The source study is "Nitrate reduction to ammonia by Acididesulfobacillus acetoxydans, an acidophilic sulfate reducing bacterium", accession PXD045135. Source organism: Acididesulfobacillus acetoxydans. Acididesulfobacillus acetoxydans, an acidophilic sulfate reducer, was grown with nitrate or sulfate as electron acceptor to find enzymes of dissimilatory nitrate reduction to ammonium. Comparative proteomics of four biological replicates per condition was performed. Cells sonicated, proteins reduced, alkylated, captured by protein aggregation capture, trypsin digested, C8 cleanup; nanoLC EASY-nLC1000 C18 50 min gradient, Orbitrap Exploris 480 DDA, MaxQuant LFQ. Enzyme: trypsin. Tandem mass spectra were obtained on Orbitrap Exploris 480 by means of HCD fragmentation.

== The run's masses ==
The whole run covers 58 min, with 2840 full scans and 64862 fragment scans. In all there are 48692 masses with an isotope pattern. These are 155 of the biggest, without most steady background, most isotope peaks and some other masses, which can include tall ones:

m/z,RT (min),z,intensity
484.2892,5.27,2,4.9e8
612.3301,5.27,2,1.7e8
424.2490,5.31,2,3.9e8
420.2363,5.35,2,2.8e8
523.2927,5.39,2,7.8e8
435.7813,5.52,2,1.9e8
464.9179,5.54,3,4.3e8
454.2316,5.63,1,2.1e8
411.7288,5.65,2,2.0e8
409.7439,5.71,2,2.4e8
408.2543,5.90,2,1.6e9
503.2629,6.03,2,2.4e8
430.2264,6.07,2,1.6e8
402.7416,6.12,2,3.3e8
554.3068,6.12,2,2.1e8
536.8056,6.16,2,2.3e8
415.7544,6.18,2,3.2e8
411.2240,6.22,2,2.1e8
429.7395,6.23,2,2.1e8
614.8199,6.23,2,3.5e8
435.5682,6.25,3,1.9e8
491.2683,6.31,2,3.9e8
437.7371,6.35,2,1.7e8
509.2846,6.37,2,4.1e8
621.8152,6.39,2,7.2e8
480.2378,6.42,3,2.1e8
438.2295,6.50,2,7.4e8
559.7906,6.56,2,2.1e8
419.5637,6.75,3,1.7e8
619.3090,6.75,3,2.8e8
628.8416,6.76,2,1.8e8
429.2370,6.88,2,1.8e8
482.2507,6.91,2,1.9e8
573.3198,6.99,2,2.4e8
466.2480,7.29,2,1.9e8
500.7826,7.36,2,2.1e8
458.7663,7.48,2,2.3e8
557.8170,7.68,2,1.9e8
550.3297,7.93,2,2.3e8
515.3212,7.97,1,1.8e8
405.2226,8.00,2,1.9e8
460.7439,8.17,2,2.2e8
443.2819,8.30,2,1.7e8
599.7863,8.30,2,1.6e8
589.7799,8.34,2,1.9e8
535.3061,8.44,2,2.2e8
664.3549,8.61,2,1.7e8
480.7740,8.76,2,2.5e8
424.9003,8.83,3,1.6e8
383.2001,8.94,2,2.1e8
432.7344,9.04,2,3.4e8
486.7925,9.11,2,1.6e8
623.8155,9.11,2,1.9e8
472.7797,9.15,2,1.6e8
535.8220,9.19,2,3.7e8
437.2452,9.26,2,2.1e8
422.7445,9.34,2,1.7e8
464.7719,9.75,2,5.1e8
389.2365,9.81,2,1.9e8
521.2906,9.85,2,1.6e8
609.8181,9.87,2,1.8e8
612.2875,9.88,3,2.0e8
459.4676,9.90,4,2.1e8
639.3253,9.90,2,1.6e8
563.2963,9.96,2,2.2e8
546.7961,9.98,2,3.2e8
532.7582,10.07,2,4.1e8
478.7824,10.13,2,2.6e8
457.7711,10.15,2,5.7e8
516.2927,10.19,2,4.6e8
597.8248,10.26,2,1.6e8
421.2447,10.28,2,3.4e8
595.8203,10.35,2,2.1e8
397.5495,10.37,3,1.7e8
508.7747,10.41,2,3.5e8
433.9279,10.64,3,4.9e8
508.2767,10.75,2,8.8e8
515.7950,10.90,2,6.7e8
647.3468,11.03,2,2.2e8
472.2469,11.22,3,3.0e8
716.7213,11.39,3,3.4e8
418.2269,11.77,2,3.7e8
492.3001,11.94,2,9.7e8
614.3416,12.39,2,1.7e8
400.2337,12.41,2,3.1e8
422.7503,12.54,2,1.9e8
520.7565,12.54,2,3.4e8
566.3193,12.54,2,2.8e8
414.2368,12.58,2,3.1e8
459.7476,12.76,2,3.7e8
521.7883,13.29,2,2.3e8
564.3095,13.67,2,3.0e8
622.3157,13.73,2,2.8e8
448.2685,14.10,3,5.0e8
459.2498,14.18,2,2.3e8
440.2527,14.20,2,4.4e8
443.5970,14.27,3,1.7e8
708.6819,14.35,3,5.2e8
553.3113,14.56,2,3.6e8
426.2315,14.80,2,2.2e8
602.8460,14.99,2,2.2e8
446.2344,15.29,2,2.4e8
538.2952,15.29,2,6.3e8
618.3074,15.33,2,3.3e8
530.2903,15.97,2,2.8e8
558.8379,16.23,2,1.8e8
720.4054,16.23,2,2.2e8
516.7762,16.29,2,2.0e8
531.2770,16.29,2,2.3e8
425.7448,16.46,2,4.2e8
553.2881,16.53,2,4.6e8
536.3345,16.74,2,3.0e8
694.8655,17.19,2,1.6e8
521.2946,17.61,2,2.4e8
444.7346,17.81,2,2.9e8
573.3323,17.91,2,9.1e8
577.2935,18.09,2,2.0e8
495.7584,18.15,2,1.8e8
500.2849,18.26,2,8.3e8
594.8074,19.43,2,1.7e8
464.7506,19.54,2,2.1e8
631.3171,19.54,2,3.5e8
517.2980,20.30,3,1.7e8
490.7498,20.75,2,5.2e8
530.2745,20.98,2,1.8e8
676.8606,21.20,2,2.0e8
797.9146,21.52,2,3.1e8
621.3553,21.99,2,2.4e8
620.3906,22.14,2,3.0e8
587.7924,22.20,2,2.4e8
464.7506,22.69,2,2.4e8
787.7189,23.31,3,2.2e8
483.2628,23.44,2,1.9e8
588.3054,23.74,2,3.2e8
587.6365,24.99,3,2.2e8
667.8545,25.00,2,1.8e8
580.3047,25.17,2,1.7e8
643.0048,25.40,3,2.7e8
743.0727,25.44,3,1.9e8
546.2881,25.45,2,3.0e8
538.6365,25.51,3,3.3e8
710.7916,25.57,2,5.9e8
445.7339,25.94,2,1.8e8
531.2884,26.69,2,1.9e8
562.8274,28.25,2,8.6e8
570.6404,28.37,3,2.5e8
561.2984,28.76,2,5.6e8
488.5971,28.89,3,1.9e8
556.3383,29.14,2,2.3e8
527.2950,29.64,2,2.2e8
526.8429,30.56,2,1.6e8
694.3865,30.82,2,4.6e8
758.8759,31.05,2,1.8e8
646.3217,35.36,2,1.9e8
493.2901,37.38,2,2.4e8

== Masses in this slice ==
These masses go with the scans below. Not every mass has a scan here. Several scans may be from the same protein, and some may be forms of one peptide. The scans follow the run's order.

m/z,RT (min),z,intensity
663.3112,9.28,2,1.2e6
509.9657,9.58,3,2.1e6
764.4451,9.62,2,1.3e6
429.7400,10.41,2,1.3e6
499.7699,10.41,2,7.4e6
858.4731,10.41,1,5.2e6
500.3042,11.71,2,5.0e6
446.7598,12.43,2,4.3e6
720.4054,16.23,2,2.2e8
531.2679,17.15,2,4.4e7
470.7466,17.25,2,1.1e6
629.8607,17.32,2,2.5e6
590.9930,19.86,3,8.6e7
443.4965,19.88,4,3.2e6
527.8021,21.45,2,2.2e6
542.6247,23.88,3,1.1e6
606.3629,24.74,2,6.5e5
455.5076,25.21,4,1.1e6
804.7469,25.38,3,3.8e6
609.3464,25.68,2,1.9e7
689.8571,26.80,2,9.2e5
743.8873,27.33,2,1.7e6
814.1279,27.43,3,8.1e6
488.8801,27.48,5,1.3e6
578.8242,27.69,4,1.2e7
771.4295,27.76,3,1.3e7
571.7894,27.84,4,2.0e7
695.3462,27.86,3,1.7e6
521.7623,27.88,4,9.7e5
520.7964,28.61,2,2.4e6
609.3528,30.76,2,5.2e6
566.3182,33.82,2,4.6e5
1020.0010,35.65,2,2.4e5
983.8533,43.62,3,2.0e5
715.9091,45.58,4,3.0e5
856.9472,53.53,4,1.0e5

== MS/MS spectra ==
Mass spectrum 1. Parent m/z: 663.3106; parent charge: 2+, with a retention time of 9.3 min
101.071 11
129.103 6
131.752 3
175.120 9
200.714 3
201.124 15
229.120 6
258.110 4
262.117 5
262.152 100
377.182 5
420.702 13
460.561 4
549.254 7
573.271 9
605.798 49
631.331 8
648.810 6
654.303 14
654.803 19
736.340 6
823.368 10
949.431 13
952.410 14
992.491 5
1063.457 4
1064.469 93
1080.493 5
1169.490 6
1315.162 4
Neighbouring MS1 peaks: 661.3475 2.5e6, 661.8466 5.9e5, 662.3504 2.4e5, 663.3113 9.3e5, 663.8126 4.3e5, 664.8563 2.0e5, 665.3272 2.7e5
Best match: DLQESYGRDSR
Est. probability: 99%
Not ruled out: none
Source protein: Segregation and condensation protein B (scpB, A0A8S0WGP9)
Assignments: immonium Q at 101.071, y(1) at 175.120, a(2) at 201.124, b(2) at 229.120, internal-QE at 258.110, y(2) at 262.152, y(3) at 377.182, y(7)++ at 420.702, y(9)++ at 549.254, y(5)-NH3 at 573.271, y(10)++ at 605.798, parent-H2O++ at 654.303, parent-NH3++ at 654.803, y(6)-NH3 at 736.340, y(7)-NH3 at 823.368, y(8)-NH3 at 952.410, b(9) at 1064.469

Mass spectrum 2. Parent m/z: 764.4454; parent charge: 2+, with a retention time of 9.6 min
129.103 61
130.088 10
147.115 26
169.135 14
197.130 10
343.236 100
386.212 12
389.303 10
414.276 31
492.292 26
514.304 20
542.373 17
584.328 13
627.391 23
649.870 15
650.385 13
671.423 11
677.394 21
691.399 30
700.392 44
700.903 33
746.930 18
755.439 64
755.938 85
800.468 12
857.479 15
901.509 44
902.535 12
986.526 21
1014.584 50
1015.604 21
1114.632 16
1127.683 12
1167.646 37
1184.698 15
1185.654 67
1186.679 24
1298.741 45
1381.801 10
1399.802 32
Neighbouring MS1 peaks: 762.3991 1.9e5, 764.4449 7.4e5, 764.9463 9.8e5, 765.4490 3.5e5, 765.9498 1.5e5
Best match: KTNGLLTEEKAPVK
Est. probability: 99%
Not ruled out: none
Source protein: ATP synthase gamma chain (atpG, A0A8S0XUT9)
Assignments: y(1)-H2O at 129.103, y(1)-NH3 at 130.088, y(1) at 147.115, internal-PV-CO at 169.135, internal-PV at 197.130, y(3) at 343.236, y(4) at 414.276, b(5) at 514.304, y(5) at 542.373, b(11)-H2O++ at 584.328, b(6) at 627.391, y(12)++ at 649.870, y(6) at 671.423, b(13)++ at 691.399, y(13)++ at 700.392, parent-H2O++ at 755.439, parent-NH3++ at 755.938, y(7) at 800.468, b(8) at 857.479, y(8) at 901.509, b(9) at 986.526, y(9) at 1014.584, b(10) at 1114.632, y(10) at 1127.683, b(11)-H2O at 1167.646, y(11) at 1184.698, b(11) at 1185.654, y(12) at 1298.741, b(13) at 1381.801, y(13) at 1399.802

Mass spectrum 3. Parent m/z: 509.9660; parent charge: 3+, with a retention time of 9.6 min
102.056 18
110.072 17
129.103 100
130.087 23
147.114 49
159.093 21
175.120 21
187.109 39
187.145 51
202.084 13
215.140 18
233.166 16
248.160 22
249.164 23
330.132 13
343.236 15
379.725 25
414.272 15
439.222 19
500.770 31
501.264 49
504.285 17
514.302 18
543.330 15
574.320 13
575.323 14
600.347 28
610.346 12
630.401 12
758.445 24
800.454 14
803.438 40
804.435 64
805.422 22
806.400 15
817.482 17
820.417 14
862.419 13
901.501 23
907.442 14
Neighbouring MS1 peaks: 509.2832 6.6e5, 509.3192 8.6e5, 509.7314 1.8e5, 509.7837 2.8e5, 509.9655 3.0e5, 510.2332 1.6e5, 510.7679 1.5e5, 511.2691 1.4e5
The same neutral mass as scan 2, at another charge and at about the same time. Shared peaks include that scan's b(5), y(1), y(3), y(4), y(7) and y(8).
Best match: KTNGLLTEEKAPVK
Est. probability: 90%
Not ruled out: none
Source protein: ATP synthase gamma chain (atpG, A0A8S0XUT9)
Assignments: immonium E at 102.056, y(1)-H2O at 129.103, y(1)-NH3 at 130.087, y(1) at 147.114, y(3) at 343.236, y(4) at 414.272, parent-NH3+++ at 504.285, b(5) at 514.302, y(7) at 800.454, y(8) at 901.501

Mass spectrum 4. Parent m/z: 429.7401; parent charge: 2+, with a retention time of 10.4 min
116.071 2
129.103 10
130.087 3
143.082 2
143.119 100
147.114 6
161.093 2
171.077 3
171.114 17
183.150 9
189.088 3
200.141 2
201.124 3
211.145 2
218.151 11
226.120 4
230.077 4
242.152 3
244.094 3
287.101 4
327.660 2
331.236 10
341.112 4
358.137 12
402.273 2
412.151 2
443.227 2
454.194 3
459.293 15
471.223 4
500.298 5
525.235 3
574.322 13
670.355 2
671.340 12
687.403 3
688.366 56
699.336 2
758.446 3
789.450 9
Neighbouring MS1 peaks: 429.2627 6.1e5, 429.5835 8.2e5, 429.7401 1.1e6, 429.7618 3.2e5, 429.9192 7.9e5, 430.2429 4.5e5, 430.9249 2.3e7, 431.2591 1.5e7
Best match: GINDGALAK
Est. probability: 99%
Not ruled out: none
Source protein: Nicotinate-nucleotide--dimethylbenzimidazole phosphoribosyltransferase (cobT, A0A8S0XBY8)
Assignments: y(1)-H2O at 129.103, y(1)-NH3 at 130.087, a(2) at 143.119, y(1) at 147.114, b(2) at 171.114, y(2)-H2O at 200.141, y(2)-NH3 at 201.124, y(2) at 218.151, internal-ND at 230.077, internal-GAL at 242.152, internal-DGA at 244.094, internal-NDG at 287.101, y(3) at 331.236, internal-NDGA at 358.137, y(4) at 402.273, y(5) at 459.293, y(6) at 574.322, y(7)-H2O at 670.355, y(7)-NH3 at 671.340, y(7) at 688.366

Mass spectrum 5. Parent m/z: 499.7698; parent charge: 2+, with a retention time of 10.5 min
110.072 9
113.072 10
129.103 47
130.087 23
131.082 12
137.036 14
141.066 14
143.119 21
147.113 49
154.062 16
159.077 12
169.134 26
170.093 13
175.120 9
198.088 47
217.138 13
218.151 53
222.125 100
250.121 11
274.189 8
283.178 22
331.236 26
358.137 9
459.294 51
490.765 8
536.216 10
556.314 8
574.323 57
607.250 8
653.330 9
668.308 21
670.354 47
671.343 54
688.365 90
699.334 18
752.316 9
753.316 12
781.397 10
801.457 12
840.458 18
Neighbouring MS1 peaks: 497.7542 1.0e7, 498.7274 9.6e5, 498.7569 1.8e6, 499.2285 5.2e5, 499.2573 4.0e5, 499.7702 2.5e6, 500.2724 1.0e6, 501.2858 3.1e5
Against scan 4, this peptide measures about 140.06 Da heavier. The two peak together, so the shorter may have broken off the longer in the ion source. Recurring here: that scan's y(1), y(2), y(3) and y(5).
Best match: GTGIND(-18.01)GALAK
Est. probability: 65%
Not ruled out: none
Source protein: Nicotinate-nucleotide--dimethylbenzimidazole phosphoribosyltransferase (cobT, A0A8S0XBY8), if the peptide is right
Assignments: y(1)-H2O at 129.103, y(1)-NH3 at 130.087, a(2) at 131.082, b(2)-H2O at 141.066, y(1) at 147.113, b(2) at 159.077, b(3)-H2O at 198.088, y(2) at 218.151, y(3) at 331.236, y(5) at 459.294, parent-H2O++ at 490.765, y(6) at 556.314, y(7)-NH3 at 653.330, b(8) at 668.308, y(7) at 670.354, b(9) at 781.397, y(9) at 840.458

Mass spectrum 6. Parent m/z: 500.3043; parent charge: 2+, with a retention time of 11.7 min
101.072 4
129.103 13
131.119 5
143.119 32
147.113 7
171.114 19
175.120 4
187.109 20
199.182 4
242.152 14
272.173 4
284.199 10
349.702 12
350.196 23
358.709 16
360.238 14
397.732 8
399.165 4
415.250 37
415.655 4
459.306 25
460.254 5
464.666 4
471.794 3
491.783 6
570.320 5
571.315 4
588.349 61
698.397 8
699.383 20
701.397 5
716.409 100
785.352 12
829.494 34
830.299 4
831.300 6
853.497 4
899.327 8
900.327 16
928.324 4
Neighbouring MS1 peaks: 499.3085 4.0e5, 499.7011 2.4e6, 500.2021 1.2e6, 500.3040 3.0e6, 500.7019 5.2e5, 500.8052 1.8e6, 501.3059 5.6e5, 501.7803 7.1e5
Best match: GLIQEVGRK
Est. probability: 99%
Not ruled out: none
Source protein: Segregation and condensation protein B (scpB, A0A8S0WGP9)
Assignments: immonium Q at 101.072, y(1)-H2O at 129.103, a(2) at 143.119, y(1) at 147.113, b(2) at 171.114, internal-IQ at 242.152, b(3) at 284.199, y(6)-H2O++ at 349.702, y(6)-NH3++ at 350.196, y(6)++ at 358.709, y(3) at 360.238, y(7)++ at 415.250, y(4) at 459.306, y(8)++ at 471.794, y(5) at 588.349, y(6)-H2O at 698.397, y(6)-NH3 at 699.383, y(6) at 716.409, y(7) at 829.494, b(8) at 853.497

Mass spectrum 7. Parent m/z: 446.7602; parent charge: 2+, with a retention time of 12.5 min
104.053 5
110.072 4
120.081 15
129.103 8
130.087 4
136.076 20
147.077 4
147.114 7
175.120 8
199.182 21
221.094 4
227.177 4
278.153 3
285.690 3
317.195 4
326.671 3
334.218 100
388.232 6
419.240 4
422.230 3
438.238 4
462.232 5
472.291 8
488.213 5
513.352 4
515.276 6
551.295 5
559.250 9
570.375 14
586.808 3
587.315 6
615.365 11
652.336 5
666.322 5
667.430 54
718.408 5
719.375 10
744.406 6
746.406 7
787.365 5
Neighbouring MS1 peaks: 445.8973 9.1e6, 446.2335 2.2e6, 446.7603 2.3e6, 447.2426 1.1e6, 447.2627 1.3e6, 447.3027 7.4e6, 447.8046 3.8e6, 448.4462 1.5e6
Best match: YRVPVMK
Est. probability: 70%
Not ruled out: none
Source protein: Transposase (DEACI_3332, A0A8S0VY61), if the peptide is right
Assignments: immonium M at 104.053, y(1)-H2O at 129.103, y(1)-NH3 at 130.087, immonium Y at 136.076, y(1) at 147.114, y(2) at 278.153, b(3) at 419.240, b(5) at 615.365, a(6) at 718.408, b(6) at 746.406

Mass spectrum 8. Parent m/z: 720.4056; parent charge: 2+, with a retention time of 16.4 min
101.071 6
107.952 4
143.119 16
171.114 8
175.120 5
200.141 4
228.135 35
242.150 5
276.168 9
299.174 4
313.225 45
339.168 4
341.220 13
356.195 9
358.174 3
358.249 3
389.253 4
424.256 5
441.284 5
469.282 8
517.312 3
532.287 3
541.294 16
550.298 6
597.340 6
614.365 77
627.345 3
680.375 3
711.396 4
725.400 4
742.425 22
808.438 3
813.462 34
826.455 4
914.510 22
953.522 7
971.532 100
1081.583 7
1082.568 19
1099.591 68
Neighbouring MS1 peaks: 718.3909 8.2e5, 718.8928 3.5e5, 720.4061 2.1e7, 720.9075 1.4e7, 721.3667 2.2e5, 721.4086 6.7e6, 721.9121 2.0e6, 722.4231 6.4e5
Best match: LGGIQGTAQPQITR
Est. probability: 99%
Not ruled out: none
Source protein: Nicotinate-nucleotide--dimethylbenzimidazole phosphoribosyltransferase (cobT, A0A8S0XBY8)
Assignments: immonium Q at 101.071, a(2) at 143.119, b(2) at 171.114, y(1) at 175.120, a(3) at 200.141, b(3) at 228.135, internal-IQ at 242.150, y(2) at 276.168, internal-GIQ at 299.174, a(4) at 313.225, b(4) at 341.220, internal-GGIQ at 356.195, internal-QGTA at 358.174, y(3) at 389.253, a(5) at 441.284, b(5) at 469.282, y(4) at 517.312, y(10)-H2O++ at 541.294, y(10)++ at 550.298, y(5)-NH3 at 597.340, y(5) at 614.365, b(7) at 627.345, b(8)-H2O at 680.375, parent-H2O++ at 711.396, y(6)-NH3 at 725.400, y(6) at 742.425, b(9)-H2O at 808.438, y(7) at 813.462, y(8) at 914.510, y(9)-H2O at 953.522, y(9) at 971.532, y(10)-H2O at 1081.583, y(10)-NH3 at 1082.568, y(10) at 1099.591

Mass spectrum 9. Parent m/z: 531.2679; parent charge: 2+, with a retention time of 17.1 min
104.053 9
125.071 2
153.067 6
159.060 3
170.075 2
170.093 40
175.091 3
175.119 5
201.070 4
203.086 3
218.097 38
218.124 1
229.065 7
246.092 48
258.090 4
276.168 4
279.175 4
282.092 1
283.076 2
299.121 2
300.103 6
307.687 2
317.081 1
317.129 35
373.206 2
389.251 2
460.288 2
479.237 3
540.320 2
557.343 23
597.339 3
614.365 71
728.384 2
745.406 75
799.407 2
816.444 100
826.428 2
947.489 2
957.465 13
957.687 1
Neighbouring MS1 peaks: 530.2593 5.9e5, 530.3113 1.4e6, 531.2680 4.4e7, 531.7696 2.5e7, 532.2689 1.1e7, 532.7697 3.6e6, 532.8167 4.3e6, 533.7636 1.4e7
Best match: NMAMGPALTR
Est. probability: 99%
Not ruled out: none
Source protein: Nicotinate-nucleotide--dimethylbenzimidazole phosphoribosyltransferase (cobT, A0A8S0XBY8)
Assignments: immonium M at 104.053, internal-MA-CO at 175.091, y(1) at 175.119, internal-MA at 203.086, a(2) at 218.097, b(2)-NH3 at 229.065, b(2) at 246.092, y(2) at 276.168, y(5)++ at 279.175, b(3)-H2O at 299.121, b(3)-NH3 at 300.103, y(6)++ at 307.687, b(3) at 317.129, y(7)++ at 373.206, y(3) at 389.251, y(4) at 460.288, y(5)-NH3 at 540.320, y(5) at 557.343, y(6)-NH3 at 597.339, y(6) at 614.365, y(7)-NH3 at 728.384, y(7) at 745.406, y(8) at 816.444, y(9) at 947.489

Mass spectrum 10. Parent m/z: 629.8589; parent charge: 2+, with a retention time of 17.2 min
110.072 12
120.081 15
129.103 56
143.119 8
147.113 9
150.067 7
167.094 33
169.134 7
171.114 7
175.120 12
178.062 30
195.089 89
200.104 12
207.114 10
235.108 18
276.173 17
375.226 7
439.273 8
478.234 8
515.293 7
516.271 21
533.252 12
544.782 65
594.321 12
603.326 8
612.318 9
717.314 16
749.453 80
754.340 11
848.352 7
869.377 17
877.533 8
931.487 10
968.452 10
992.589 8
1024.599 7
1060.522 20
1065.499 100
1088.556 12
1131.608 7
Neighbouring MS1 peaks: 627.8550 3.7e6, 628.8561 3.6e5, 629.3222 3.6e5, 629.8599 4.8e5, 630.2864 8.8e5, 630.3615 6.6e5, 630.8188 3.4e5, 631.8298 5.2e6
Best match: AYFKPIHIGGR
Est. probability: 90%
Not ruled out: none
Source protein: Ribosomal protein L11 methyltransferase (prmA, A0ABM9RBD7)
Assignments: immonium H at 110.072, immonium F at 120.081, y(1) at 175.120, a(2) at 207.114, b(2) at 235.108, y(7)++ at 375.226, y(8)++ at 439.273, y(7) at 749.453, y(8) at 877.533, y(9) at 1024.599

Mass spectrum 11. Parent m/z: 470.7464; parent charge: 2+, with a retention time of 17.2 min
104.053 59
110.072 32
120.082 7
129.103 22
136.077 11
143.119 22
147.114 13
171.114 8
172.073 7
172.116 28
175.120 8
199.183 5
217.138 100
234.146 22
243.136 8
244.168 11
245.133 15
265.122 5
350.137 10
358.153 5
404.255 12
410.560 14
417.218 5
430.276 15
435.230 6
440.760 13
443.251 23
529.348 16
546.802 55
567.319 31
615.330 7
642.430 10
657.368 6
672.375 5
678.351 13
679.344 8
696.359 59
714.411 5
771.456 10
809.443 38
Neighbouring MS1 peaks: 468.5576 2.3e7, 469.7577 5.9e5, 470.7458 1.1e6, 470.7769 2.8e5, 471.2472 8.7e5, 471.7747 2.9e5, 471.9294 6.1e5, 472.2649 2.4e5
Best match: MLEYGISK
Est. probability: 99%
Not ruled out: none
Source protein: Transposase (DEACI_3332, A0A8S0VY61)
Assignments: immonium M at 104.053, y(1)-H2O at 129.103, immonium Y at 136.077, internal-GI-CO at 143.119, y(1) at 147.114, internal-GI at 171.114, a(2) at 217.138, y(2) at 234.146, internal-LE at 243.136, b(2) at 245.133, internal-EYG at 350.137, y(4) at 404.255, y(5) at 567.319, y(6)-H2O at 678.351, y(6)-NH3 at 679.344, y(6) at 696.359, y(7) at 809.443

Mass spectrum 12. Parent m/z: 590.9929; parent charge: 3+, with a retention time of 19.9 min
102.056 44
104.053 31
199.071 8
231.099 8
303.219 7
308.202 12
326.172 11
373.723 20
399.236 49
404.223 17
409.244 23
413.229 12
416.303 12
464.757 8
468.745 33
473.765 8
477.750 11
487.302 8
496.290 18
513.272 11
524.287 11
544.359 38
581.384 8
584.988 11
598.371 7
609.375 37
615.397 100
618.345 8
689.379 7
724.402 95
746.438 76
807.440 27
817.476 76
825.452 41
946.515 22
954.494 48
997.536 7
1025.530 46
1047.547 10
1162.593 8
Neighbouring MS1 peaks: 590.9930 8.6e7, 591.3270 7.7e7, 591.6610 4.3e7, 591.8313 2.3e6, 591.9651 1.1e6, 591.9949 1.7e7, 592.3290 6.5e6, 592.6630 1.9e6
Best match: RIEPLDTEAMAQIRK
Est. probability: 99%
Not ruled out: none
Source protein: Nicotinate-nucleotide--dimethylbenzimidazole phosphoribosyltransferase (cobT, A0A8S0XBY8)
Assignments: immonium E at 102.056, immonium M at 104.053, internal-TE at 231.099, y(5)++ at 308.202, internal-PLD at 326.172, y(6)++ at 373.723, b(3) at 399.236, b(7)-H2O++ at 404.223, y(7)++ at 409.244, b(7)++ at 413.229, y(3) at 416.303, y(8)-H2O++ at 464.757, b(8)-H2O++ at 468.745, y(8)++ at 473.765, b(8)++ at 477.750, b(4) at 496.290, b(9)++ at 513.272, y(9)++ at 524.287, y(4) at 544.359, a(5) at 581.384, parent-H2O+++ at 584.988, y(5)-NH3 at 598.371, b(5) at 609.375, y(5) at 615.397, b(6) at 724.402, y(6) at 746.438, b(7)-H2O at 807.440, y(7) at 817.476, b(7) at 825.452, y(8) at 946.515, b(8) at 954.494, a(9) at 997.536, b(9) at 1025.530, y(10) at 1162.593

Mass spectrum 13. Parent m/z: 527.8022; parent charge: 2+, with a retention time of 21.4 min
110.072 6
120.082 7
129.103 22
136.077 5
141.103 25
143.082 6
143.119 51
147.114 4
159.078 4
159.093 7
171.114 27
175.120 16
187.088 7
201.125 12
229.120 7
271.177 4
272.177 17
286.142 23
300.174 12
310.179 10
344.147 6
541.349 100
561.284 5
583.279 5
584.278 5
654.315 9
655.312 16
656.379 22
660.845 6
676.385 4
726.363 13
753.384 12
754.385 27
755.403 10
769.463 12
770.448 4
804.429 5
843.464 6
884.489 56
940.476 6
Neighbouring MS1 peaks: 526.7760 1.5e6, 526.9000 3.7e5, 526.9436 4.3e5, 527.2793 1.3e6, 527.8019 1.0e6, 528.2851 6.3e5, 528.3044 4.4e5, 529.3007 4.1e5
Best match: AVDLDPVAVR
Est. probability: 99%
Not ruled out: none
Source protein: Ribosomal protein L11 methyltransferase (prmA, A0ABM9RBD7)
Assignments: a(2) at 143.119, b(2) at 171.114, y(1) at 175.120, internal-DL-CO at 201.125, internal-DL at 229.120, y(5)++ at 271.177, b(3) at 286.142, internal-DLD at 344.147, y(5) at 541.349, y(6) at 656.379, y(7) at 769.463, y(8) at 884.489

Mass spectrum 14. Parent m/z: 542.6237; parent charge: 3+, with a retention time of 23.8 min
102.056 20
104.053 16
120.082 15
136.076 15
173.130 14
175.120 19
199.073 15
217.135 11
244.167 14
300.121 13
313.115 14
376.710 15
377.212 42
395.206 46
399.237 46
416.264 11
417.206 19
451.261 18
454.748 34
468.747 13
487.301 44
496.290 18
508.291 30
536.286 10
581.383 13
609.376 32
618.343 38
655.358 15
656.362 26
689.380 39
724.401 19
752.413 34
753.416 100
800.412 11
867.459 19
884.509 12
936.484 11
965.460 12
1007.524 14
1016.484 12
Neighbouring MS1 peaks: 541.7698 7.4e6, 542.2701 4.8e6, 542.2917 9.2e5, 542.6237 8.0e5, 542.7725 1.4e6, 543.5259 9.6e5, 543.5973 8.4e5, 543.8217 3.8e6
Best match: no reliable match

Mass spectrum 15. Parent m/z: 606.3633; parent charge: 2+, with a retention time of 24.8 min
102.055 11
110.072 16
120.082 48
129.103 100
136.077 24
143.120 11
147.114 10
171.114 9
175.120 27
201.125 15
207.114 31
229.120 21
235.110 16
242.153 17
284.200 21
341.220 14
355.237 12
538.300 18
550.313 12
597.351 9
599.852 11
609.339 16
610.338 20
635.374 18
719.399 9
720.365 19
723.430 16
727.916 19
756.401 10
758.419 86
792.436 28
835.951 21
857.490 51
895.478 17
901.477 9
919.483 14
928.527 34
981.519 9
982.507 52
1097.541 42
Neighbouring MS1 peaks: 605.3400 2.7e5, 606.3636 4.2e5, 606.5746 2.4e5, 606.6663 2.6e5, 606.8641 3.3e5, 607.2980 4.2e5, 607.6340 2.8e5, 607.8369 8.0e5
Best match: LGLAVGNAEVIR
Est. probability: 90%
Not ruled out: none
Source protein: Aminotransferase class I and II (DEACI_1389, A0A8S0WXN3)
Assignments: immonium E at 102.055, a(2) at 143.120, b(2) at 171.114, y(1) at 175.120, internal-GLA at 242.153, b(3) at 284.200, internal-GLAV at 341.220, b(4) at 355.237, y(7) at 758.419, y(8) at 857.490, y(9) at 928.527

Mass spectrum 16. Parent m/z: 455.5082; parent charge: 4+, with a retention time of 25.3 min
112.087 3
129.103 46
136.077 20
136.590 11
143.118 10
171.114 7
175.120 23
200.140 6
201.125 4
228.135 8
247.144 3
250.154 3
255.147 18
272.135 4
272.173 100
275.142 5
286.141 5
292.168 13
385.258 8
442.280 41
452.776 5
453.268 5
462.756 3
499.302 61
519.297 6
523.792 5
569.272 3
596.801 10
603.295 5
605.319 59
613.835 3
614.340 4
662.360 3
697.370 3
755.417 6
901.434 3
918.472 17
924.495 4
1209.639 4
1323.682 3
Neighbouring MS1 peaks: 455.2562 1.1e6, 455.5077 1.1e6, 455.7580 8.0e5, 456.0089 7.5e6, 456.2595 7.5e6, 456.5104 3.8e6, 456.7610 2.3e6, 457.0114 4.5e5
Best match: EIFSAADVARFLARPR
Est. probability: 60%
Not ruled out: none
Source protein: Adenine deaminase (ade, A0A8S0W2Y2), if the peptide is right
Assignments: immonium R-NH3 at 112.087, y(2)++ at 136.590, y(1) at 175.120, y(2)-NH3 at 255.147, y(2) at 272.173, internal-ADV at 286.141
Probable co-eluting peptide: YKYNKLNLGDIGGIPR (4+, m/z 456.01): b(2) at 292.168, y(3) at 385.258, y(4) at 442.280, y(5) at 499.302, b(4) at 569.272, b(5) at 697.370, b(7) at 924.495, b(10) at 1209.639

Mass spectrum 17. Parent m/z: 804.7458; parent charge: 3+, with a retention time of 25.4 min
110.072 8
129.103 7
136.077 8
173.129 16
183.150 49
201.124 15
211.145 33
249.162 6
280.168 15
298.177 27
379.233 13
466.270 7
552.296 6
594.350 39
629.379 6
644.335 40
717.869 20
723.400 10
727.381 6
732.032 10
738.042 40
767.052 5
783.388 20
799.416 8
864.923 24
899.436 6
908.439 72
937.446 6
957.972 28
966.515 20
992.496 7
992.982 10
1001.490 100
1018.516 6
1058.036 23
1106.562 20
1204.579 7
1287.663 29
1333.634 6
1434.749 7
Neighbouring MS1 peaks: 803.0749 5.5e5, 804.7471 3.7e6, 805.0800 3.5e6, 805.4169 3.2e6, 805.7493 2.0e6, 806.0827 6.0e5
Best match: LSPLSVSYMFPSHGSVEPGHRK
Est. probability: 99%
Not ruled out: none
Source protein: Nicotinate-nucleotide--dimethylbenzimidazole phosphoribosyltransferase (cobT, A0A8S0XBY8)
Assignments: immonium H at 110.072, y(1)-H2O at 129.103, immonium Y at 136.077, a(2) at 173.129, internal-PL-CO at 183.150, b(2) at 201.124, internal-PL at 211.145, b(3)-H2O at 280.168, b(3) at 298.177, y(10)++ at 552.296, y(5) at 594.350, y(12)++ at 644.335, y(13)++ at 717.869, y(6) at 723.400, y(20)+++ at 738.042, y(21)+++ at 767.052, y(14)++ at 783.388, y(15)++ at 864.923, y(16)-H2O++ at 899.436, y(16)++ at 908.439, y(17)++ at 957.972, y(9) at 966.515, y(18)-H2O++ at 992.496, y(18)-NH3++ at 992.982, y(18)++ at 1001.490, y(19)++ at 1058.036, y(20)++ at 1106.562, y(12) at 1287.663, y(13) at 1434.749

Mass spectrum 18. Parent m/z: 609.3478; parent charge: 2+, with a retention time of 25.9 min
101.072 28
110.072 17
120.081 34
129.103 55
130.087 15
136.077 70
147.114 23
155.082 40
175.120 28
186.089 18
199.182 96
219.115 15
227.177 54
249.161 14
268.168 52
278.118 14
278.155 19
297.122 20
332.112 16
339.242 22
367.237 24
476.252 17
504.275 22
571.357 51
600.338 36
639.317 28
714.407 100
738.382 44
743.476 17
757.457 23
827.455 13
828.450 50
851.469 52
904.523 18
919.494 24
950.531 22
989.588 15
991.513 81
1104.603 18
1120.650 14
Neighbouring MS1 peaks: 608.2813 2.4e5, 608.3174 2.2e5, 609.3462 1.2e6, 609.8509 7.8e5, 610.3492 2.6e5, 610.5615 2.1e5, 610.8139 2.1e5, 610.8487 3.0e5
Best match: LLYNPIEVEK
Est. probability: 98%
Not ruled out: none
Source protein: Transposase (DEACI_3332, A0A8S0VY61)
Assignments: y(1)-H2O at 129.103, y(1)-NH3 at 130.087, immonium Y at 136.077, y(1) at 147.114, a(2) at 199.182, b(2) at 227.177, b(4) at 504.275, parent-H2O++ at 600.338, b(6) at 714.407, y(7) at 828.450, y(8) at 991.513, y(9) at 1104.603
Probable co-eluting peptide: PGLVLVYTGNGK (2+, m/z 609.35): b(2) at 155.082, b(3) at 268.168, b(4) at 367.237, y(5) at 476.252, y(6) at 639.317, y(7) at 738.382, y(8) at 851.469, y(9) at 950.531

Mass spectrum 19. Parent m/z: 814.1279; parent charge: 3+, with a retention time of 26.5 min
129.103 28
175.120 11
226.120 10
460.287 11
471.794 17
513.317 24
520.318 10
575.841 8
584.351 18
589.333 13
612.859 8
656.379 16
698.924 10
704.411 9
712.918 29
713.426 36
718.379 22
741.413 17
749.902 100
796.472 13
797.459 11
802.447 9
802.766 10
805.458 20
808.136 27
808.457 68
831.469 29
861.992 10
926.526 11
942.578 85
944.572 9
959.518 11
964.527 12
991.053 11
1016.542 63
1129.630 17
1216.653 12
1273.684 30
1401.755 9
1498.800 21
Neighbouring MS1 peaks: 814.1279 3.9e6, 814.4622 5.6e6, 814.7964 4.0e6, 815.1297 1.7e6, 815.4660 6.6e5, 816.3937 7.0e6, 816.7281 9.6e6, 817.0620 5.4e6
Best match: KRLDSLTKPQGSLGQLEEIATR
Est. probability: 99%
Not ruled out: none
Source protein: Nicotinate-nucleotide--dimethylbenzimidazole phosphoribosyltransferase (cobT, A0A8S0XBY8)
Assignments: y(1) at 175.120, internal-PQ at 226.120, y(4) at 460.287, b(8)++ at 471.794, b(4) at 513.317, b(9)++ at 520.318, b(10)-NH3++ at 575.841, b(10)++ at 584.351, y(5) at 589.333, b(11)++ at 612.859, b(12)++ at 656.379, b(13)-NH3++ at 704.411, b(13)++ at 712.918, b(6) at 713.426, y(6) at 718.379, y(14)++ at 749.902, b(7)-H2O at 796.472, b(7)-NH3 at 797.459, b(15)++ at 805.458, parent-H2O+++ at 808.136, parent-NH3+++ at 808.457, y(7) at 831.469, b(16)++ at 861.992, b(17)++ at 926.526, b(8) at 942.578, y(8) at 959.518, y(18)++ at 964.527, b(18)++ at 991.053, y(9) at 1016.542, y(10) at 1129.630, y(11) at 1216.653, y(12) at 1273.684, y(13) at 1401.755, y(14) at 1498.800

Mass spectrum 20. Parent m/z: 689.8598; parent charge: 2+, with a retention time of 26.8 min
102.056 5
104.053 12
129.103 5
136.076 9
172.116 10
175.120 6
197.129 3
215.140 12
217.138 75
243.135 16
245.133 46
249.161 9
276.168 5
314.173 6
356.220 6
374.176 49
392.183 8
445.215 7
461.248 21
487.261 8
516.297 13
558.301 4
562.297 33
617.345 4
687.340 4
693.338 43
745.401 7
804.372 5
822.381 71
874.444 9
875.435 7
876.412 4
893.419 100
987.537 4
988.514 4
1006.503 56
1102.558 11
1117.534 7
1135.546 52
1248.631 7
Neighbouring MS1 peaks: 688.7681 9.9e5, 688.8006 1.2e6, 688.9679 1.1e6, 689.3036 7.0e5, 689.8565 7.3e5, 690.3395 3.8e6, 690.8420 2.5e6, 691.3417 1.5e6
Best match: IYDIEQTPPFR
Est. probability: 99%
Not ruled out: none
Source protein: Permease family (DEACI_1362, A0A8S0W7F7)
Assignments: immonium E at 102.056, immonium Y at 136.076, y(1) at 175.120, a(2) at 249.161, b(3)-H2O at 374.176, b(3) at 392.183, b(4)-H2O at 487.261, y(4) at 516.297, y(5) at 617.345, y(6) at 745.401, y(7) at 874.444, y(8) at 987.537, y(9) at 1102.558

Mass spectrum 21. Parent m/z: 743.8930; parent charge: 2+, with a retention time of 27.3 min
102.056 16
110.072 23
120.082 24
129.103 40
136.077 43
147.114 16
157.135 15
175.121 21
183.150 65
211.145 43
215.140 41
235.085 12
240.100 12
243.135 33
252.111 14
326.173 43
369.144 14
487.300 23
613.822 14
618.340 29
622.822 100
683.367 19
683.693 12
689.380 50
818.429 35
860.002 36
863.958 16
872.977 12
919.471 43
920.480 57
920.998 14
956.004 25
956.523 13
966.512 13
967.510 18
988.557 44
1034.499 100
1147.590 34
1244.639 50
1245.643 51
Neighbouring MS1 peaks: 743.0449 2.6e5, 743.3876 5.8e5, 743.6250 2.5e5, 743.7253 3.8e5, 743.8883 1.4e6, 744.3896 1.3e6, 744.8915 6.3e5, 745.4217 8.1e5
Best match: IEPLDTEAMAQIR
Est. probability: 90%
Not ruled out: none
Source protein: Nicotinate-nucleotide--dimethylbenzimidazole phosphoribosyltransferase (cobT, A0A8S0XBY8)
Assignments: immonium E at 102.056, y(1) at 175.121, internal-PL-CO at 183.150, internal-PL at 211.145, a(2) at 215.140, b(2) at 243.135, internal-PLD at 326.173, y(4) at 487.300, y(11)-H2O++ at 613.822, y(5) at 618.340, y(11)++ at 622.822, y(6) at 689.380, y(7) at 818.429, y(8) at 919.471, y(9) at 1034.499, y(10) at 1147.590, y(11) at 1244.639, y(11) isotope at 1245.643

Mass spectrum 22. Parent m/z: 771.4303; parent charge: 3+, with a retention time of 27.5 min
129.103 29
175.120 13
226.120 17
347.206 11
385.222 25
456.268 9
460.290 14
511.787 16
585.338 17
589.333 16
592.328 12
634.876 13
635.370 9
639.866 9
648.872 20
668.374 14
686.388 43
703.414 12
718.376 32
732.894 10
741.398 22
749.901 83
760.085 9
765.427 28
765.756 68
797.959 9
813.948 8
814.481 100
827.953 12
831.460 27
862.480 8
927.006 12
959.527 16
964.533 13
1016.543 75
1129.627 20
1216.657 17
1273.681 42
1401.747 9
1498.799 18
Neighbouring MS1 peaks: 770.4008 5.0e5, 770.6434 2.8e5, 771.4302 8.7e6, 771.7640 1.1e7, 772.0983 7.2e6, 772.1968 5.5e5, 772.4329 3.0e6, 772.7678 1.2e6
Against scan 19, the neutral mass is about 128.09 Da lighter. Recurring here: that scan's y(9), y(10), y(11), y(12), y(13), y(14), y(14)++ and y(18)++. Shifted by that mass, divided by the ion's charge: scan 19's b(4) to 385.222 (b(3) here), b(6) to 585.338 (b(5) here), b(8) to 814.481 (b(7) here), b(9)++ to 456.268 (b(8)++ here), b(12)++ to 592.328 (b(11)++ here).
Best match: RLDSLTKPQGSLGQLEEIATR
Est. probability: 99%
Not ruled out: none
Source protein: Nicotinate-nucleotide--dimethylbenzimidazole phosphoribosyltransferase (cobT, A0A8S0XBY8)
Assignments: y(1) at 175.120, internal-PQ at 226.120, y(3) at 347.206, b(3) at 385.222, b(8)++ at 456.268, y(4) at 460.290, b(9)-NH3++ at 511.787, b(5) at 585.338, y(5) at 589.333, b(11)++ at 592.328, b(12)-H2O++ at 639.866, b(12)++ at 648.872, b(6)-H2O at 668.374, b(6) at 686.388, y(6) at 718.376, b(14)-NH3++ at 732.894, y(14)++ at 749.901, parent-H2O+++ at 765.427, parent-NH3+++ at 765.756, b(15)++ at 797.959, y(15)++ at 813.948, b(7) at 814.481, y(7) at 831.460, b(16)++ at 862.480, b(17)++ at 927.006, y(8) at 959.527, y(18)++ at 964.533, y(9) at 1016.543, y(10) at 1129.627, y(11) at 1216.657, y(12) at 1273.681, y(13) at 1401.747, y(14) at 1498.799

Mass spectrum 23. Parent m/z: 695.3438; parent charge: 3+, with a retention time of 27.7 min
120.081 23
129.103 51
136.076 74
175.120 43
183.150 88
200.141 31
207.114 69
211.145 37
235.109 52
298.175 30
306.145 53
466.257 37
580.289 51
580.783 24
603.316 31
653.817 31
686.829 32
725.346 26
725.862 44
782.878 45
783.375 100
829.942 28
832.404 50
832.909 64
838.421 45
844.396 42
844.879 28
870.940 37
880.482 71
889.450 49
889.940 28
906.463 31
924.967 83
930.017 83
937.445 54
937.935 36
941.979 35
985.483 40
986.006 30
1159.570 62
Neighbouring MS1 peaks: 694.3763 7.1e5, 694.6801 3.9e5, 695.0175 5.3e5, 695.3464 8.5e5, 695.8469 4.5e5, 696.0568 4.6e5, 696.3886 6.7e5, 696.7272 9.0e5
Best match: PLSVSYMFPSHGSVEPGHR
Est. probability: 90%
Not ruled out: none
Source protein: Nicotinate-nucleotide--dimethylbenzimidazole phosphoribosyltransferase (cobT, A0A8S0XBY8)
Assignments: immonium F at 120.081, immonium Y at 136.076, y(1) at 175.120, a(2) at 183.150, b(2) at 211.145, b(3) at 298.175, y(4) at 466.257, y(11)++ at 580.289, y(12)++ at 653.817, b(13)-H2O++ at 686.829, y(8) at 838.421, y(15)++ at 844.396, y(17)++ at 937.445, y(18)-NH3++ at 985.483, y(11) at 1159.570

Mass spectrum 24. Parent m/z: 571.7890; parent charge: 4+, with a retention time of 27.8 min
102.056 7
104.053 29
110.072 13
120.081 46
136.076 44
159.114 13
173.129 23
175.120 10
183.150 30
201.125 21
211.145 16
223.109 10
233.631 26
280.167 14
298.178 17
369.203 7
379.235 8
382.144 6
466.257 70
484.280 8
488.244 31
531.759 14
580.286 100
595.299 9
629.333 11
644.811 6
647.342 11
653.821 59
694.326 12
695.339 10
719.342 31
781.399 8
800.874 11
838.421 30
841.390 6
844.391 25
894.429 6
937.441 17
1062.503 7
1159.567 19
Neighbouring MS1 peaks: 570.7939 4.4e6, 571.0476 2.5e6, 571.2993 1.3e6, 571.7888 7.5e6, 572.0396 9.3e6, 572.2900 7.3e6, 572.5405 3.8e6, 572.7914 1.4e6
Compared with scan 17, the neutral mass is about 128.09 Da lighter. Recurring here: scan 17's b(2) and b(3). Shifted by that mass, divided by the ion's charge: that scan's y(5) to 466.257 (y(4) here), y(6) to 595.299 (y(5) here), y(9) to 838.421 (y(8) here), y(10)++ to 488.244 (y(9)++ here), y(12) to 1159.567 (y(11) here).
Best match: LSPLSVSYMFPSHGSVEPGHR
Est. probability: 99%
Not ruled out: none
Source protein: Nicotinate-nucleotide--dimethylbenzimidazole phosphoribosyltransferase (cobT, A0A8S0XBY8)
Assignments: immonium E at 102.056, immonium M at 104.053, immonium H at 110.072, immonium F at 120.081, immonium Y at 136.076, a(2) at 173.129, y(1) at 175.120, internal-PL-CO at 183.150, b(2) at 201.125, internal-PL at 211.145, y(4)++ at 233.631, b(3)-H2O at 280.167, b(3) at 298.178, y(3) at 369.203, internal-SYM at 382.144, y(4) at 466.257, internal-PLSVS at 484.280, y(9)++ at 488.244, y(10)++ at 531.759, y(11)++ at 580.286, y(5) at 595.299, y(12)-H2O++ at 644.811, internal-PLSVSY at 647.342, y(12)++ at 653.821, y(19)+++ at 695.339, y(13)++ at 719.342, y(7) at 781.399, y(14)++ at 800.874, y(8) at 838.421, y(15)++ at 844.391, y(17)++ at 937.441, y(10) at 1062.503, y(11) at 1159.567

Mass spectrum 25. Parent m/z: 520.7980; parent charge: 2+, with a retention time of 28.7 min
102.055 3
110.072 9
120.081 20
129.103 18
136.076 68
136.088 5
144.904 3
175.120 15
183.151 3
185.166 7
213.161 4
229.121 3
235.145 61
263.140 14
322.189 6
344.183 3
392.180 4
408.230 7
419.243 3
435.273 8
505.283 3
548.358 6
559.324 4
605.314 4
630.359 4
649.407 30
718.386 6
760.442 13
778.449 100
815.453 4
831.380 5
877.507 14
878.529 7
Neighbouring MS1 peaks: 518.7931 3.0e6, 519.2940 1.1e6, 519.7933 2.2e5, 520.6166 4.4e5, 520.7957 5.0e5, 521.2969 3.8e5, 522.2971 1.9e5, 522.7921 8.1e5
Best match: YVETLIFR
Est. probability: 99%
Not ruled out: none
Source protein: ATP synthase gamma chain (atpG, A0A8S0XUT9)
Assignments: immonium E at 102.055, immonium F at 120.081, immonium Y at 136.076, y(1) at 175.120, internal-VE at 229.121, a(2) at 235.145, b(2) at 263.140, y(2) at 322.189, internal-ETL at 344.183, b(3) at 392.180, y(3) at 435.273, y(4) at 548.358, y(5) at 649.407, y(6)-H2O at 760.442, y(6) at 778.449

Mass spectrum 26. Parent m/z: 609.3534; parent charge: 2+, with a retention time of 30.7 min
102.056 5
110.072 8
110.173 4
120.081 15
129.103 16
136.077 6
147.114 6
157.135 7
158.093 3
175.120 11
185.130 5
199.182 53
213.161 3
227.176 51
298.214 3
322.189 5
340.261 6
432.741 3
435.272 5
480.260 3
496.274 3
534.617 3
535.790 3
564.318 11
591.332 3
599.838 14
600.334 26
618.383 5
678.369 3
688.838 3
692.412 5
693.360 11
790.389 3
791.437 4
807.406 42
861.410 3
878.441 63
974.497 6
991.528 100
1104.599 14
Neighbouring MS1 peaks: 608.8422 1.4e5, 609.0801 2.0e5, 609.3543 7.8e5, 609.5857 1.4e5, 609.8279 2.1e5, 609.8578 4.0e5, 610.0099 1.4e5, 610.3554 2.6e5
Best match: ILLANEELFR
Est. probability: 99%
Not ruled out: none
Source protein: Transposase (DEACI_3332, A0A8S0VY61)
Assignments: immonium E at 102.056, immonium F at 120.081, internal-LA-CO at 157.135, y(1)-NH3 at 158.093, y(1) at 175.120, internal-LA at 185.130, a(2) at 199.182, b(2) at 227.176, internal-LLA at 298.214, y(2) at 322.189, b(3) at 340.261, y(3) at 435.272, y(4) at 564.318, y(5) at 693.360, y(6) at 807.406, y(7)-NH3 at 861.410, y(7) at 878.441, y(8)-NH3 at 974.497, y(8) at 991.528

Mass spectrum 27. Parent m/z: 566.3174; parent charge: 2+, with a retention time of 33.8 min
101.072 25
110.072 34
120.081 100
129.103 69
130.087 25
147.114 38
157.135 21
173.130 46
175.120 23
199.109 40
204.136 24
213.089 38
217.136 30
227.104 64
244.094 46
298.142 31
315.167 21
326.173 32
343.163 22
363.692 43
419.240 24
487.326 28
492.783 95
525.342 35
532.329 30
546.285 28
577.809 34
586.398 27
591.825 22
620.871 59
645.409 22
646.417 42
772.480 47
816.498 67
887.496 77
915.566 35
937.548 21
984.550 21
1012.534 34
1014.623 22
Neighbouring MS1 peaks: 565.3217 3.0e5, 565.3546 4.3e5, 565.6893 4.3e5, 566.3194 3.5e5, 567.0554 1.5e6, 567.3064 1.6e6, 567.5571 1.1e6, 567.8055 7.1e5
Best match: FPDWVIQVK
Est. probability: 99%
Not ruled out: none
Source protein: Ribosomal protein L11 methyltransferase (prmA, A0ABM9RBD7)
Assignments: immonium Q at 101.072, immonium F at 120.081, y(1)-H2O at 129.103, y(1)-NH3 at 130.087, y(1) at 147.114, a(2) at 217.136, y(4) at 487.326, y(8)++ at 492.783, y(5) at 586.398, y(6) at 772.480, y(7) at 887.496, y(8) at 984.550
Probable co-eluting peptide: KPISVPVSQILLFPR (3+, m/z 565.35): y(1) at 175.120, y(3) at 419.240, b(5) at 525.342, y(4) at 532.329, y(5) at 645.409

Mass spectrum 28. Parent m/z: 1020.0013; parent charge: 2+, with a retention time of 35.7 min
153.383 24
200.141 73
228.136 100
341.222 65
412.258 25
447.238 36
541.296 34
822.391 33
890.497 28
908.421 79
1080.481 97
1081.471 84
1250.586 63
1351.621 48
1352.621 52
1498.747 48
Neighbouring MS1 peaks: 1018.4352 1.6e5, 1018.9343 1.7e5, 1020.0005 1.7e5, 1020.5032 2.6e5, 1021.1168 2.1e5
Best match: NIIAEFTGLGDSPNYSQGR
Est. probability: 99%
Not ruled out: none
Source protein: ATP synthase gamma chain (atpG, A0A8S0XUT9)
Assignments: a(2) at 200.141, b(2) at 228.136, b(3) at 341.222, b(4) at 412.258, y(4) at 447.238, b(5) at 541.296, y(8) at 908.421, y(10) at 1080.481, y(12) at 1250.586, y(13) at 1351.621, y(13) isotope at 1352.621

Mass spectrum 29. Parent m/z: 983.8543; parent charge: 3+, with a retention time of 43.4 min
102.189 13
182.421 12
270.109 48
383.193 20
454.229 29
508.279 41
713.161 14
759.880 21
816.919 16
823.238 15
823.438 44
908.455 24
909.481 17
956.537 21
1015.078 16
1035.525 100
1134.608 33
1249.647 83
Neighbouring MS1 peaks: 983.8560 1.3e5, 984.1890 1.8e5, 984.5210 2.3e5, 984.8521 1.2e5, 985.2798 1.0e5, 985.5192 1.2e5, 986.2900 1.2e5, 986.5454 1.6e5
Best match: EGIAHLSEALLDPGDIALVPDPAFPTYK
Est. probability: 90%
Not ruled out: none
Source protein: Aminotransferase class I and II (DEACI_1389, A0A8S0WXN3)
Assignments: internal-DPG at 270.109, internal-LDPG at 383.193, internal-PGDIA at 454.229, y(4) at 508.279, b(15)++ at 759.880, y(7) at 823.438, b(9) at 908.455, y(9) at 1035.525, b(11) at 1134.608, b(12) at 1249.647

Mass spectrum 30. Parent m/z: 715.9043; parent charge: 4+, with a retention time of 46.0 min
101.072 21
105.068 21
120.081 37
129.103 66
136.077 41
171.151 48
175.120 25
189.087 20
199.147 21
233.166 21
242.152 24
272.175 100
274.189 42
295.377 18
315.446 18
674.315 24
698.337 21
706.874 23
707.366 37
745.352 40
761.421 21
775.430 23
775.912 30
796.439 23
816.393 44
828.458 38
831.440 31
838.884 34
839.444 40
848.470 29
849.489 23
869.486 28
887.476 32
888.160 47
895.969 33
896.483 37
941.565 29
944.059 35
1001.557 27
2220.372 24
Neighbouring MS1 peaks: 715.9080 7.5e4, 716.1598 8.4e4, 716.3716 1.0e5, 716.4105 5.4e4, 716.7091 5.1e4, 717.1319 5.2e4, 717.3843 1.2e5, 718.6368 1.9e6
Best match: VVAARPYAIQLQEVLAHLAQAEVDVR as its M+1 isotope
Est. probability: 45%
Not ruled out: VVAARPYAIQLQ(+0.98)EVLAHLAQAEVDVR, 10%
Source protein: ATP synthase gamma chain (atpG, A0A8S0XUT9), if the peptide is right
Assignments, assuming the first: immonium Q at 101.072, immonium Y at 136.077, a(2) at 171.151, y(1) at 175.120, b(2) at 199.147, internal-VAA at 242.152, y(2) at 274.189, b(14)-NH3++ at 761.421, y(14)++ at 775.430, y(15)++ at 839.444, y(16)-NH3++ at 887.476, b(9) at 941.565

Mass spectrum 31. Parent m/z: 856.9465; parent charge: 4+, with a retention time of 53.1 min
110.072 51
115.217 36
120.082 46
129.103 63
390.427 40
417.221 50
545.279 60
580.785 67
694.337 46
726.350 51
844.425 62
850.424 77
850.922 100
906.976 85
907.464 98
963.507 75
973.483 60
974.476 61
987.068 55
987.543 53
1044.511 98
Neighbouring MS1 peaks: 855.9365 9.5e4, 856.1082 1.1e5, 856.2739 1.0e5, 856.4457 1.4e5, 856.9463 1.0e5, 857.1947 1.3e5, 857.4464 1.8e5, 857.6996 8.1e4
Best match: NMAM(+15.99)GPALTRQEALQALLVGAEVAEDAIQAGNR
Est. probability: 55%
Not ruled out: NM(+15.99)AMGPALTRQEALQALLVGAEVAEDAIQAGNR, 35%
These differ only in where the modification sits.
Source protein: Nicotinate-nucleotide--dimethylbenzimidazole phosphoribosyltransferase (cobT, A0A8S0XBY8)
Assignments, assuming the first: y(4) at 417.221, y(5) at 545.279, b(13)++ at 694.337, y(8) at 844.425, b(16)++ at 850.424, b(16)++ isotope at 850.922, b(17)++ at 906.976, b(18)++ at 963.507, y(9) at 973.483, y(10) at 1044.511

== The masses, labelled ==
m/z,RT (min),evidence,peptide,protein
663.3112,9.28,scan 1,DLQESYGRDSR,scpB
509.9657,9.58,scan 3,KTNGLLTEEKAPVK,atpG
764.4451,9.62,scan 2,KTNGLLTEEKAPVK,atpG
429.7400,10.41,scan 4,GINDGALAK,cobT
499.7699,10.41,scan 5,GTGIND(-18.01)GALAK (uncertain),"cobT, if the peptide is right"
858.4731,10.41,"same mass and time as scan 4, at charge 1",GINDGALAK,cobT
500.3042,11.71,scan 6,GLIQEVGRK,scpB
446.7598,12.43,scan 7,YRVPVMK (uncertain),"Transposase (A0A8S0VY61), if the peptide is right"
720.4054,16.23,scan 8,LGGIQGTAQPQITR,cobT
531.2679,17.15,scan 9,NMAMGPALTR,cobT
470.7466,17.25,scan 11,MLEYGISK,Transposase (A0A8S0VY61)
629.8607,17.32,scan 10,AYFKPIHIGGR,prmA
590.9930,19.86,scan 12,RIEPLDTEAMAQIRK,cobT
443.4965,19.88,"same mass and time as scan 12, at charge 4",RIEPLDTEAMAQIRK,cobT
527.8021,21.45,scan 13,AVDLDPVAVR,prmA
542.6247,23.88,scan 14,unknown,-
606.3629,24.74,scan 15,LGLAVGNAEVIR,Aminotransferase class I and II (A0A8S0WXN3)
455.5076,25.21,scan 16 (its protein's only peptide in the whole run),EIFSAADVARFLARPR (uncertain),"ade, if the peptide is right (rests on one peptide)"
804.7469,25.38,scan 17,LSPLSVSYMFPSHGSVEPGHRK,cobT
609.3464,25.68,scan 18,LLYNPIEVEK,Transposase (A0A8S0VY61)
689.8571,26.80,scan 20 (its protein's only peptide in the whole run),IYDIEQTPPFR,Permease family (A0A8S0W7F7) (rests on one peptide)
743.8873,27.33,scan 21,IEPLDTEAMAQIR,cobT
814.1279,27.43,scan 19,KRLDSLTKPQGSLGQLEEIATR,cobT
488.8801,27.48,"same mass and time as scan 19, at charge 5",KRLDSLTKPQGSLGQLEEIATR,cobT
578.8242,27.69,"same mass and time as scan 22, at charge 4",RLDSLTKPQGSLGQLEEIATR,cobT
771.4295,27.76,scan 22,RLDSLTKPQGSLGQLEEIATR,cobT
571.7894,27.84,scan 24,LSPLSVSYMFPSHGSVEPGHR,cobT
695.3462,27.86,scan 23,PLSVSYMFPSHGSVEPGHR,cobT
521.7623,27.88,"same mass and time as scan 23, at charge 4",PLSVSYMFPSHGSVEPGHR,cobT
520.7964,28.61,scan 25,YVETLIFR,atpG
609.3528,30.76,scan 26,ILLANEELFR,Transposase (A0A8S0VY61)
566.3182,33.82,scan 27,FPDWVIQVK,prmA
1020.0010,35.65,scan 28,NIIAEFTGLGDSPNYSQGR,atpG
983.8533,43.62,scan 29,EGIAHLSEALLDPGDIALVPDPAFPTYK,Aminotransferase class I and II (A0A8S0WXN3)
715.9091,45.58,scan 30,VVAARPYAIQLQEVLAHLAQAEVDVR as its M+1 isotope (only a guess),"atpG, if the peptide is right"
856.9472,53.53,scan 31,NMAM(+15.99)GPALTRQEALQALLVGAEVAEDAIQAGNR (site uncertain),cobT

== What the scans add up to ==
- Scans 1 and 6: 2 peptides of Segregation and condensation protein B (scpB, A0A8S0WGP9). These scans cover residues 44-54 and 129-137 of its 249 residues.
- Scans 2, 3, 25 and 28: 3 peptides of ATP synthase gamma chain (atpG, A0A8S0XUT9). These scans cover residues 98-111, 129-147 and 216-223 of its 281 residues. Scan 30 may belong here too.
- Scans 4, 8, 9, 12, 17, 19, 21, 22, 23, 24 and 31: 11 peptides of Nicotinate-nucleotide--dimethylbenzimidazole phosphoribosyltransferase (cobT, A0A8S0XBY8). These scans cover residues 21-70, 147-179, 215-223 and 288-309 of its 362 residues. Scan 5 may belong here too.
- Scans 10, 13 and 27: 3 peptides of Ribosomal protein L11 methyltransferase (prmA, A0ABM9RBD7). These scans cover residues 91-99, 114-124 and 199-208 of its 313 residues.
- Scans 11, 18 and 26: 3 peptides of Transposase (DEACI_3332, A0A8S0VY61). These scans cover residues 98-105, 239-248 and 270-279 of its 334 residues. Scan 7 may belong here too.
- Scans 15 and 29: 2 peptides of Aminotransferase class I and II (DEACI_1389, A0A8S0WXN3). These scans cover residues 103-130 and 246-257 of its 400 residues.